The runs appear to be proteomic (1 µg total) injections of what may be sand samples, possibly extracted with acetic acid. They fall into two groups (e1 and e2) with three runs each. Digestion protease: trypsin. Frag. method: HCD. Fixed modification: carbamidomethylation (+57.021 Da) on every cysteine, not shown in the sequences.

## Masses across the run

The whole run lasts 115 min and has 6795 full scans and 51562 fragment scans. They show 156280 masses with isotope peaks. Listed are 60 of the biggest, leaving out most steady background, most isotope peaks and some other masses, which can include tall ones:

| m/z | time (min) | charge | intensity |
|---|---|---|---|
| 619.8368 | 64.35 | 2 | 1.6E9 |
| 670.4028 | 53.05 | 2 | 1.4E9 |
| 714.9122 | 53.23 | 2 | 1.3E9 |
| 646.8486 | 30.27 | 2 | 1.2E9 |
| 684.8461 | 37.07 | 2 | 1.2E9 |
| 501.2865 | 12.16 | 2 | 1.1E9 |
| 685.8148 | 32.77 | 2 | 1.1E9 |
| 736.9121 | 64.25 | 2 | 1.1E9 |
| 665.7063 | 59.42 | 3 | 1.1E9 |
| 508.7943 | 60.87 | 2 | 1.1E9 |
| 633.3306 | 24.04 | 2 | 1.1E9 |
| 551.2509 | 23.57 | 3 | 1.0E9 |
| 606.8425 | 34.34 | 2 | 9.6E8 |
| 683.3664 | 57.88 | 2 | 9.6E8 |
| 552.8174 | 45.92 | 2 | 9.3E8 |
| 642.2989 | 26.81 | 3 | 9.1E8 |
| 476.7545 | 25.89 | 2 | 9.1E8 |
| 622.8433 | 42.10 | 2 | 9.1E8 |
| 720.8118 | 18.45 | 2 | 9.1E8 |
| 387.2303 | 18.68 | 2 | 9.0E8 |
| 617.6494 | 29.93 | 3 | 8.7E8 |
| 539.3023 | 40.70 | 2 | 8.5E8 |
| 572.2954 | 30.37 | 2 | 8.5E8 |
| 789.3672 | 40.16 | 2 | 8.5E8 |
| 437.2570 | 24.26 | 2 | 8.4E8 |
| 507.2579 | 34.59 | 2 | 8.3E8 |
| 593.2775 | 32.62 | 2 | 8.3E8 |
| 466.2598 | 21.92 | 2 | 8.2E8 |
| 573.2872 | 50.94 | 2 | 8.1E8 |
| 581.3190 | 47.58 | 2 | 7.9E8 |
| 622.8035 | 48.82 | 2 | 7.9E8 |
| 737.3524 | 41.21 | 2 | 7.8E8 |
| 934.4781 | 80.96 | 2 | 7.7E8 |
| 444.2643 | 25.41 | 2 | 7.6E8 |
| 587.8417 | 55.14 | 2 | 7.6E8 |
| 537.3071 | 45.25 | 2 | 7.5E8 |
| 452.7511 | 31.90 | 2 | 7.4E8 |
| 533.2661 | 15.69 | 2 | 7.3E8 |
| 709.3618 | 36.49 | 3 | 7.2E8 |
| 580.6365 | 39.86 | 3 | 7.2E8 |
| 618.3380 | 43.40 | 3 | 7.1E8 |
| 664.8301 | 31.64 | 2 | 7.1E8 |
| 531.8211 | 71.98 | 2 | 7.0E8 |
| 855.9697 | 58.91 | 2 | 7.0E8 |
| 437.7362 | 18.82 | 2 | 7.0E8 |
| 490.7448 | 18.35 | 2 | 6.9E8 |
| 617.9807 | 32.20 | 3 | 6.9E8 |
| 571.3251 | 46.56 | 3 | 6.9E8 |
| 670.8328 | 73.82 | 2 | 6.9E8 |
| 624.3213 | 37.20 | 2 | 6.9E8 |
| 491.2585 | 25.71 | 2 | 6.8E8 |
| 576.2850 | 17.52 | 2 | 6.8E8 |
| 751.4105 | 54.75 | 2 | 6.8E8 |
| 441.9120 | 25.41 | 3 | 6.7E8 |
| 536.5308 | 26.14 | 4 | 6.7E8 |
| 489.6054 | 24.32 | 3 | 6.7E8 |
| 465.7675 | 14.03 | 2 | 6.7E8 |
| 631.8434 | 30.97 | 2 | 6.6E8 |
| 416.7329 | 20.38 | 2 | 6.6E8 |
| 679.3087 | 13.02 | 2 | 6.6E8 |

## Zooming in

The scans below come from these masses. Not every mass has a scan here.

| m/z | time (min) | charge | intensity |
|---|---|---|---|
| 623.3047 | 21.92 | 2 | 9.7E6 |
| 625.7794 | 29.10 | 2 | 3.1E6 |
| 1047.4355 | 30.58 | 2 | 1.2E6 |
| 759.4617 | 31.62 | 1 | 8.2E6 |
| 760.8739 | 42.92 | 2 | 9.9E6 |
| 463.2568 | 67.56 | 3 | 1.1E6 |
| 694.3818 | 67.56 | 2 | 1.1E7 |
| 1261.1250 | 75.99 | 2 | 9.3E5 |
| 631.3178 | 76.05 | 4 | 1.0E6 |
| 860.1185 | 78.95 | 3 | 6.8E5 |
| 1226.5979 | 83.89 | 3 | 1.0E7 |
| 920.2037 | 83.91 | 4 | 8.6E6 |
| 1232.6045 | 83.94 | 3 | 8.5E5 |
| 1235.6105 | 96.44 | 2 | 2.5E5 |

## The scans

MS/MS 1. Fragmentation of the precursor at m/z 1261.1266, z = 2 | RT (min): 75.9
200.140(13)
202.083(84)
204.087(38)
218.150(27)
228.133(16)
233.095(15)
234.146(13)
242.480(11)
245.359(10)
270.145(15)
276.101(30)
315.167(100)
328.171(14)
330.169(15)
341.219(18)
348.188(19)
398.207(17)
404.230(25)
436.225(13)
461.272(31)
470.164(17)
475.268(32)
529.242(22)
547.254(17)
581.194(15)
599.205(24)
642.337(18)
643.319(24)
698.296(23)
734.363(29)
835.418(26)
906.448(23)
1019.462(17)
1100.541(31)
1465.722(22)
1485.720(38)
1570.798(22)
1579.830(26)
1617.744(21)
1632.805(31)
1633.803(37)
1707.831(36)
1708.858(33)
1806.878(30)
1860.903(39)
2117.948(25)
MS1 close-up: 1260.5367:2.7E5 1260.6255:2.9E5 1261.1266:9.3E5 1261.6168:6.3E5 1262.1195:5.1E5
Matched peaks: 200.140 y2-H2O, 202.083 b2, 218.150 y2, 228.133 int NL, 233.095 int MT, 315.167 b3, 330.169 int TID, 404.230 y3, 475.268 y4, 529.242 b5-H2O, 547.254 b5, 642.337 b6-H2O, 643.319 b6-NH3, 734.363 y6, 835.418 y7, 906.448 y8, 1100.541 y10, 1485.720 y14, 1632.805 y15, 1633.803 y15 M+1, 1860.903 y17
Best hit: SNLMTIDLFNTGIGHATQMAWAK as its M+1 isotope
Confidence: near certain, 99%

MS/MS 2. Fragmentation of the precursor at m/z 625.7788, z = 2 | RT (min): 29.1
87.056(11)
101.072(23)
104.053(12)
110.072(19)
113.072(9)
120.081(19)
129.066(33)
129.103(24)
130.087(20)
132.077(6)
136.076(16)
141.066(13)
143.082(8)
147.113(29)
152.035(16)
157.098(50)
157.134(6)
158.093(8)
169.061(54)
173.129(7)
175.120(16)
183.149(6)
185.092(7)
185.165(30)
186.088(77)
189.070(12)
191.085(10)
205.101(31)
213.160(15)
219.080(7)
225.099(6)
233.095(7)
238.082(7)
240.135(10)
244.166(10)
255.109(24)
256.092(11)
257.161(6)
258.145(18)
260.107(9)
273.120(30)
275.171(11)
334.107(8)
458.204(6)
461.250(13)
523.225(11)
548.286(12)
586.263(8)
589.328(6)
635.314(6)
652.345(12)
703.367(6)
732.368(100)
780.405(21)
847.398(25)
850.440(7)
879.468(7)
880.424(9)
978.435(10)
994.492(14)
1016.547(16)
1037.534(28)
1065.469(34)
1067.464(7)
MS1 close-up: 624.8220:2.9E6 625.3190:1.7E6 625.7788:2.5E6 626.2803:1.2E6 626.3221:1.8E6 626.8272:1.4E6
Matched peaks: 101.072 immonium Q, 104.053 immonium M, 129.103 y1-H2O, 130.087 y1-NH3, 147.113 y1, 157.098 int PS-CO, 158.093 a2, 169.061 b2-NH3, 185.092 int PS, 186.088 b2, 191.085 int SM-CO, 219.080 int SM, 255.109 b3-H2O, 256.092 b3-NH3, 257.161 y2-H2O, 258.145 y2-NH3, 273.120 b3, 275.171 y2, 334.107 int SMD, 458.204 int PSSW, 461.250 y3, 548.286 y4, 586.263 int PSSWQ, 635.314 y5, 732.368 y6, 847.398 y7, 978.435 y8, 1065.469 y9
Best hit: GQSMDPSSWQK
Confidence: near certain, 99%

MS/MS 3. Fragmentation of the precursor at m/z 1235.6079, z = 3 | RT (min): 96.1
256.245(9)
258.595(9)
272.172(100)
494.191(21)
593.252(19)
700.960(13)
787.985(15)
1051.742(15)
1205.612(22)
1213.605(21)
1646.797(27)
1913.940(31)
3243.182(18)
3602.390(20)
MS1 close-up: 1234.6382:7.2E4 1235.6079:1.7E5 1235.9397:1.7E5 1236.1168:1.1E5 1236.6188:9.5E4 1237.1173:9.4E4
Matched peaks: 494.191 b4, 593.252 b5, 1646.797 y14, 1913.940 y17
Best hit: DSYQVYFPLMTTMVLPGIAPMLQHSNVTEEYK as its M+2 isotope
Confidence: toss-up, 60%

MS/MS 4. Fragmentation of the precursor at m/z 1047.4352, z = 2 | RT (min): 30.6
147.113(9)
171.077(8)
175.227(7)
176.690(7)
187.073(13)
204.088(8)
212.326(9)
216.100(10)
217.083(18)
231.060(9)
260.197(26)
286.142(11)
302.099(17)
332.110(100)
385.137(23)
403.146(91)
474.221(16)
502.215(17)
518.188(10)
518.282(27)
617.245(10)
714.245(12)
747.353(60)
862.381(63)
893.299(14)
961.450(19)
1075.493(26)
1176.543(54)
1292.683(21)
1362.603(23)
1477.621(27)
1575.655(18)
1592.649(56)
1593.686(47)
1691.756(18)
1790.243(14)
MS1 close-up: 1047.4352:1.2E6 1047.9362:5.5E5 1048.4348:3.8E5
Matched peaks: 147.113 y1, 187.073 int DA, 216.100 int TN, 217.083 b2, 231.060 int DD, 260.197 y2, 286.142 int DAV, 302.099 int DDA, 332.110 b3, 385.137 b4-H2O, 403.146 b4, 474.221 a5, 502.215 b5, 518.282 y4, 617.245 b6, 747.353 y7, 862.381 y8, 961.450 y9, 1075.493 y10, 1176.543 y11, 1362.603 y13, 1477.621 y14, 1592.649 y15
Best hit: TDDAVDDGETNVDGGDEELK
Confidence: near certain, 99%

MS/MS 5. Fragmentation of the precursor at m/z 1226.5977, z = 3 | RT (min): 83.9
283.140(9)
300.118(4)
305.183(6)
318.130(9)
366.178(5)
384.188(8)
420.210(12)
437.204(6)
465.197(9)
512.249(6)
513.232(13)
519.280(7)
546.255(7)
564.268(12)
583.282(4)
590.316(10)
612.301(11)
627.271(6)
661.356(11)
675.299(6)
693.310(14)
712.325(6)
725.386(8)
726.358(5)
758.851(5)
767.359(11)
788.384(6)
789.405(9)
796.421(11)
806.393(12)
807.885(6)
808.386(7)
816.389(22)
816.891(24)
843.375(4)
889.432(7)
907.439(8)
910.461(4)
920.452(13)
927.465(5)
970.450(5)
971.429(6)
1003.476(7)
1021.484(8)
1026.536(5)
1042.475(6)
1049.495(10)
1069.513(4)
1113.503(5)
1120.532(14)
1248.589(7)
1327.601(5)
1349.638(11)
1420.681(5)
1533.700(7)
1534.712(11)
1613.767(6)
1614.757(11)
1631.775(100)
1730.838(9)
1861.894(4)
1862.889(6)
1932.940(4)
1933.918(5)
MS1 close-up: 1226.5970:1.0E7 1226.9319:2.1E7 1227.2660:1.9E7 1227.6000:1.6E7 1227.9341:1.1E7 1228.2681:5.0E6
Matched peaks: 283.140 int NPA, 300.118 b3-H2O, 305.183 y3, 318.130 b3, 384.188 int TNPA, 420.210 y4, 437.204 a4, 465.197 b4, 512.249 int PNATQ, 513.232 int PATNE, 519.280 y5, 546.255 b5-H2O, 564.268 b5, 583.282 int PNATQA, 590.316 y6, 612.301 int PATNEV, 661.356 y7, 675.299 b6-H2O, 693.310 b6, 758.851 y15-H2O++, 788.384 b7-H2O, 789.405 y8, 806.393 b7, 816.389 y16++, 816.891 y16++ M+1, 889.432 b8-H2O, 907.439 b8, 920.452 y9, 1003.476 b9-H2O, 1021.484 b9, 1049.495 y10, 1120.532 y11, 1248.589 y12, 1349.638 y13, 1420.681 y14, 1533.700 b14, 1534.712 y15, 1613.767 y16-H2O, 1614.757 b15-H2O, 1631.775 y16, 1730.838 y17, 1861.894 y18, 1862.889 y18 M+1
Best hit: TTDFVELTNPATNEVIAMVPNATQAEMQAAVDSAK
Confidence: near certain, 99%

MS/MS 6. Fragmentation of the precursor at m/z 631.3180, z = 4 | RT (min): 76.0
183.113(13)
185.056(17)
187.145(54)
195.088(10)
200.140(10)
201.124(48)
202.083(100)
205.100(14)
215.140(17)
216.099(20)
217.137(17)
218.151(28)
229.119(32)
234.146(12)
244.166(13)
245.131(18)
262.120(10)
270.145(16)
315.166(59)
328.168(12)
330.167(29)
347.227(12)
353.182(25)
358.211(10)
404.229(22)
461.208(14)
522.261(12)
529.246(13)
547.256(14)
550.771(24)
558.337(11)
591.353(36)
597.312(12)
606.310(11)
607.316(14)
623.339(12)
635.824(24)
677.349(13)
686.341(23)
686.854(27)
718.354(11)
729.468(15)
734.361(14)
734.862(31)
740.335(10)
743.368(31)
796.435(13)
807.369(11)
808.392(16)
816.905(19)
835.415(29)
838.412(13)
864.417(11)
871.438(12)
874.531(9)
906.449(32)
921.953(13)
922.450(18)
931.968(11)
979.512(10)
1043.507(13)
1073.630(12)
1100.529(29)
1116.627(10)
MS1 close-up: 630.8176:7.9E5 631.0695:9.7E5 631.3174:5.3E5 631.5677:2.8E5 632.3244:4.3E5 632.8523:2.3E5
Matched peaks: 185.056 b2-NH3, 187.145 int TI-CO, 195.088 int GH, 200.140 y2-H2O, 201.124 y2-NH3, 202.083 b2, 215.140 int TI, 216.099 int NT, 217.137 int LM-CO, 218.151 y2, 229.119 int ID, 245.131 int LM, 262.120 int FN, 315.166 b3, 330.167 int TID, 404.229 y3, 461.208 int MTID, 522.261 y9++, 529.246 b5-H2O, 547.256 b5, 550.771 y10++, 606.310 y5, 607.316 y11++, 635.824 y12++, 677.349 y13-H2O++, 686.341 y13++, 734.361 y6, 734.862 y14-NH3++, 743.368 y14++, 808.392 y15-NH3++, 816.905 y15++, 835.415 y7, 871.438 b8-NH3, 906.449 y8, 921.953 y17-H2O++, 922.450 y17-NH3++, 1043.507 y9, 1100.529 y10
Best hit: SNLMTIDLFNTGIGHATQMAWAK as its M+2 isotope
Confidence: near certain, 99%

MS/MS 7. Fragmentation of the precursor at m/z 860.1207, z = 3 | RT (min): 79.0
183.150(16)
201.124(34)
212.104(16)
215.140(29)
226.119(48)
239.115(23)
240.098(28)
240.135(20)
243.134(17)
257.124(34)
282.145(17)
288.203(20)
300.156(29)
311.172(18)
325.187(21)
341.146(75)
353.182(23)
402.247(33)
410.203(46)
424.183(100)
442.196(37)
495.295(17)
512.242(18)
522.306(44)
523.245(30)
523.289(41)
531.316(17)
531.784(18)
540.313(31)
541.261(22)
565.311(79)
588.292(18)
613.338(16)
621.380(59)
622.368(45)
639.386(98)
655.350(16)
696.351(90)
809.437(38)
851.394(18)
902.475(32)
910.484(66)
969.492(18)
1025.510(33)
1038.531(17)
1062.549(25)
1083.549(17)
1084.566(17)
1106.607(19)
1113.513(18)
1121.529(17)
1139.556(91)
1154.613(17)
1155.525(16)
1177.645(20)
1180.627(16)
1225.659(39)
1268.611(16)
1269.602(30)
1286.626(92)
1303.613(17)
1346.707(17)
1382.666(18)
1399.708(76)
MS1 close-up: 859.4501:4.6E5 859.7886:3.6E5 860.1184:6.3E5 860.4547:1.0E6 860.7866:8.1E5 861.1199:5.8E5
Matched peaks: 201.124 int TV, 215.140 int TI, 226.119 int PQ, 239.115 b2-H2O, 240.098 b2-NH3, 257.124 b2, 288.203 y2, 325.187 int VPQ, 341.146 int PQD, 353.182 b3-NH3, 402.247 y3, 410.203 b4-NH3, 442.196 int PQDT, 522.306 b5-H2O, 523.289 b5-NH3, 540.313 b5, 541.261 int PQDTV, 565.311 y4, 621.380 b6-H2O, 639.386 b6, 696.351 y5, 809.437 y6, 910.484 y7, 1025.510 y8, 1139.556 y9, 1268.611 y10-H2O, 1269.602 y10-NH3, 1286.626 y10, 1399.708 y11
Best hit: QQIGIVPQDTVLFNDTIMYNIR
Confidence: near certain, 99%

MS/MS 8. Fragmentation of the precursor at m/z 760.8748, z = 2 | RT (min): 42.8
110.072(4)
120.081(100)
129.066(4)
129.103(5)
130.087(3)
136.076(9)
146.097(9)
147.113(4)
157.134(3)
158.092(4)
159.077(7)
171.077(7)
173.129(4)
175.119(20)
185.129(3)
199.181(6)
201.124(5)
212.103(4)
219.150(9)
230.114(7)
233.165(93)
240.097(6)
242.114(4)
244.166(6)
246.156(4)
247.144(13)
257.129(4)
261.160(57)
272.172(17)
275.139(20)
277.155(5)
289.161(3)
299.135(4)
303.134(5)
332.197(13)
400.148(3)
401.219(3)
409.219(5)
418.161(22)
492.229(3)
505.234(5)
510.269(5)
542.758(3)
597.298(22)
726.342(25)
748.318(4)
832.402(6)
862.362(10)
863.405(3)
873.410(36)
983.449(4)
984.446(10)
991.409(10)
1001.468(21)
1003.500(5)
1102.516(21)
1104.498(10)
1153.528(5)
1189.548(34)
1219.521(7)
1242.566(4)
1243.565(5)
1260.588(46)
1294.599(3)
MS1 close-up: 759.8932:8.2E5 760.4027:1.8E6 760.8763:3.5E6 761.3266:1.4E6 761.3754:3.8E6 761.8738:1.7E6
Matched peaks: 120.081 immonium F, 136.076 immonium Y, 157.134 int LA-CO, 158.092 y1-NH3, 159.077 int AS, 175.119 y1, 185.129 int LA, 212.103 int TQ-H2O, 230.114 int TQ, 233.165 a2, 246.156 y2, 261.160 b2, 332.197 b3, 401.219 b4-H2O, 409.219 y3, 492.229 y8-H2O++, 510.269 y4, 542.758 y9-H2O++, 597.298 y5, 726.342 y6, 873.410 y7, 983.449 y8-H2O, 984.446 y8-NH3, 1001.468 y8, 1102.516 y9, 1189.548 y10, 1242.566 y11-H2O, 1243.565 y11-NH3, 1260.588 y11
Best hit: FLASTQFESTYAR
Confidence: near certain, 99%

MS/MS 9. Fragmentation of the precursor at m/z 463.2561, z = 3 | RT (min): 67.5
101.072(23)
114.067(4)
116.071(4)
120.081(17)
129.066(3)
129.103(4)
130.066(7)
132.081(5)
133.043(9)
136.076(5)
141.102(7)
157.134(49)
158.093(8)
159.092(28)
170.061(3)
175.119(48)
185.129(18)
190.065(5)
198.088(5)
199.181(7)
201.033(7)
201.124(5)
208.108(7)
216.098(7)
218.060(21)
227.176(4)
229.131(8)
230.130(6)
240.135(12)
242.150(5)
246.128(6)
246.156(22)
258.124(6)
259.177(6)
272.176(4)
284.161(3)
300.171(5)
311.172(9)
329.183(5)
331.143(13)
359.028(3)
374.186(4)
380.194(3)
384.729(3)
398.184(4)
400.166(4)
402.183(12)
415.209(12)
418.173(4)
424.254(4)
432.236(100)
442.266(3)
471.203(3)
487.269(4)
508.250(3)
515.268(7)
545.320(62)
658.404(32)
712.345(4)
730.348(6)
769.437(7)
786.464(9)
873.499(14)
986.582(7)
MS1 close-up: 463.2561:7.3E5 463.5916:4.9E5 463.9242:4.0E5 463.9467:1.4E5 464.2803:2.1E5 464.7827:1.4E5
Matched peaks: 101.072 immonium Q, 133.043 immonium C(cam), 157.134 a2, 158.093 y1-NH3, 159.092 immonium W, 175.119 y1, 185.129 b2, 190.065 int GC-CO, 198.088 int SQ-H2O, 199.181 int LI-CO, 201.124 int LS, 208.108 y3-NH3++, 216.098 int SQ, 218.060 int GC, 227.176 int LI, 229.131 y2-NH3, 230.130 int WA-CO, 242.150 b3, 246.156 y2, 258.124 int WA, 272.176 int IW-CO, 300.171 int IW, 311.172 int LSQ-H2O, 329.183 int LSQ, 331.143 int LGC, 374.186 a4, 402.183 b4, 415.209 y3-NH3, 418.173 int GCLS, 432.236 y3, 442.266 int LSQL, 487.269 a5, 515.268 b5, 545.320 y4, 658.404 y5, 712.345 b7-H2O, 769.437 y6-NH3, 786.464 y6, 873.499 y7, 986.582 y8
Best hit: ALGCLSQLIWAR
Confidence: near certain, 99%

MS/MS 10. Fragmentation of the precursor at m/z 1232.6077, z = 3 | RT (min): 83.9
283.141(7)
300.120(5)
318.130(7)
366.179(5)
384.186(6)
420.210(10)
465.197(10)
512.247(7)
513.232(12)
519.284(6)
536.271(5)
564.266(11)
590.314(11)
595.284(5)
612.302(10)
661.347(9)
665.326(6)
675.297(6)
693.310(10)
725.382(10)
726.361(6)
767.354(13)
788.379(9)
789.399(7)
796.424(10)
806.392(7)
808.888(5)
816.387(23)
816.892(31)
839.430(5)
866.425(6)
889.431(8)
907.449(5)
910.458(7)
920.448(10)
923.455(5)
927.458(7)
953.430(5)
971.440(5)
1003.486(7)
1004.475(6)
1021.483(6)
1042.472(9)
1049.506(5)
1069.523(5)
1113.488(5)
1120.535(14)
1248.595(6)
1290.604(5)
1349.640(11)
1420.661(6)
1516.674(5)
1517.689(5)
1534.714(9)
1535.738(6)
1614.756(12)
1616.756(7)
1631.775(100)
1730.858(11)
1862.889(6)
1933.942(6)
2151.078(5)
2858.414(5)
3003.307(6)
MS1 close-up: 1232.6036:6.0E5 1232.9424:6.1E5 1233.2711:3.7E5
Matched peaks: 283.141 int NPA, 300.120 b3-H2O, 318.130 b3, 384.186 int TNPA, 420.210 y4, 465.197 b4, 512.247 int PNATQ, 513.232 int PATNE, 519.284 y5, 536.271 a5, 564.266 b5, 590.314 y6, 612.302 int PATNEV, 661.347 y7, 675.297 b6-H2O, 693.310 b6, 788.379 b7-H2O, 789.399 y8, 806.392 b7, 816.387 y16++, 816.892 y16++ M+1, 889.431 b8-H2O, 907.449 b8, 920.448 y9, 1003.486 b9-H2O, 1004.475 b9-NH3, 1021.483 b9, 1049.506 y10, 1120.535 y11, 1248.595 y12, 1290.604 b12, 1349.640 y13, 1420.661 y14, 1516.674 b14-NH3, 1517.689 y15-NH3, 1534.714 y15, 1614.756 b15-H2O, 1631.775 y16, 1730.858 y17
Best hit: TTDFVELTNPATNEVIAM[+15.9949]VPNATQAEMQAAVDSAK as its M+2 isotope
Confidence: very likely, 90%

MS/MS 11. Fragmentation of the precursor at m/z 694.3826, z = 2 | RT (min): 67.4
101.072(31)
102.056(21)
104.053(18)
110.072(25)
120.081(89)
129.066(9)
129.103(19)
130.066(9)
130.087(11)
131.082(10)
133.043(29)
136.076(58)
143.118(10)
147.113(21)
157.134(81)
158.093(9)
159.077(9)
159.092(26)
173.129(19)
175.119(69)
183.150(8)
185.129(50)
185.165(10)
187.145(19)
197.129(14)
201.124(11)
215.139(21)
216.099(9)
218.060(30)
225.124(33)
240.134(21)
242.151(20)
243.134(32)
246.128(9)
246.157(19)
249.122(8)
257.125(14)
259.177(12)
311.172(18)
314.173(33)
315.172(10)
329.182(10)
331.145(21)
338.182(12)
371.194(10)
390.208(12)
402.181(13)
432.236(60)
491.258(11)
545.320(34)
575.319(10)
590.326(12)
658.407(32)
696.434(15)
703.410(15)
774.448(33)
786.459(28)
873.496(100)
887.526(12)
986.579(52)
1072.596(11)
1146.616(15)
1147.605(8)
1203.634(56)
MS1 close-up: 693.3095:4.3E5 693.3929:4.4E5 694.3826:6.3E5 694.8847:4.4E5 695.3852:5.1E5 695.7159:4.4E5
Same neutral mass as scan 9, at another charge and at about the same time. Recurring here: that scan's y1, y2, y3, y4, y5, y6, y7 and y8.
Matched peaks: 101.072 immonium Q, 133.043 immonium C(cam), 157.134 a2, 158.093 y1-NH3, 159.092 immonium W, 173.129 int LS-CO, 175.119 y1, 185.129 b2, 201.124 int LS, 216.099 int SQ, 218.060 int GC, 242.151 b3, 246.157 y2, 311.172 int LSQ-H2O, 329.182 int LSQ, 331.145 int LGC, 402.181 b4, 432.236 y3, 545.320 y4, 658.407 y5, 786.459 y6, 873.496 y7, 986.579 y8, 1146.616 y9, 1203.634 y10
Best hit: ALGCLSQLIWAR
Confidence: near certain, 99%

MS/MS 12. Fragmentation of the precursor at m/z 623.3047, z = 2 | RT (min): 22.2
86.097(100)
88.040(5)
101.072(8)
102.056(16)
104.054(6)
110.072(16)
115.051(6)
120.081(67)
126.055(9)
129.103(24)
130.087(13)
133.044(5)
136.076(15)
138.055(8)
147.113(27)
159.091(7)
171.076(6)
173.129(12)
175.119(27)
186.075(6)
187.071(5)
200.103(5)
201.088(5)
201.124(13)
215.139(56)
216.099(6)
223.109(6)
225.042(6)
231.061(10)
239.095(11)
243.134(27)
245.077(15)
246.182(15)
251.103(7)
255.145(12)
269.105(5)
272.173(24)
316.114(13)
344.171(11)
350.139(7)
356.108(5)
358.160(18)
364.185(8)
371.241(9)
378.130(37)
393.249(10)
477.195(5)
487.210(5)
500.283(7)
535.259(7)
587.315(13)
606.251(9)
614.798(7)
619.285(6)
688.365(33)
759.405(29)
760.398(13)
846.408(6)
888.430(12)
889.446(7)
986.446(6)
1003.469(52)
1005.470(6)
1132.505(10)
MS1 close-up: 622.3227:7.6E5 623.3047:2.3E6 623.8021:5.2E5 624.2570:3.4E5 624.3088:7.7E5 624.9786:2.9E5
Matched peaks: 86.097 immonium L/I, 88.040 immonium D, 102.056 immonium E, 175.119 y1, 201.088 int EA, 215.139 a2, 243.134 b2, 245.077 int ED, 255.145 y2-NH3, 272.173 y2, 316.114 int DEA, 358.160 b3, 371.241 y3, 487.210 b4, 500.283 y4, 587.315 y5, 614.798 precursor-NH3++, 688.365 y6, 759.405 y7, 888.430 y8, 986.446 y9-NH3, 1003.469 y9, 1132.505 y10
Best hit: LEDEATSEVPR
Confidence: near certain, 99%

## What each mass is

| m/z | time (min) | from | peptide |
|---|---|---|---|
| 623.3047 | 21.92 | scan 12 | LEDEATSEVPR |
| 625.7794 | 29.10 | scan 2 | GQSMDPSSWQK |
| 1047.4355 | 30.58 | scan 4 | TDDAVDDGETNVDGGDEELK |
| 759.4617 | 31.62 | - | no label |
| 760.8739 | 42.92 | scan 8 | FLASTQFESTYAR |
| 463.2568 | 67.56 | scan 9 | ALGCLSQLIWAR |
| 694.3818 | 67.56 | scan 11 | ALGCLSQLIWAR |
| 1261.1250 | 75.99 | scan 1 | SNLMTIDLFNTGIGHATQMAWAK as its M+1 isotope |
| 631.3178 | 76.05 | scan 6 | SNLMTIDLFNTGIGHATQMAWAK as its M+2 isotope |
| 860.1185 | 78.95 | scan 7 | QQIGIVPQDTVLFNDTIMYNIR |
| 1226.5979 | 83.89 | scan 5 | TTDFVELTNPATNEVIAMVPNATQAEMQAAVDSAK |
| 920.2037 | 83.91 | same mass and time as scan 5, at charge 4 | TTDFVELTNPATNEVIAMVPNATQAEMQAAVDSAK |
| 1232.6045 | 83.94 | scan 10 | TTDFVELTNPATNEVIAM[+15.9949]VPNATQAEMQAAVDSAK as its M+2 isotope |
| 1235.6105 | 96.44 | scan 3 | DSYQVYFPLMTTMVLPGIAPMLQHSNVTEEYK as its M+2 isotope (uncertain) |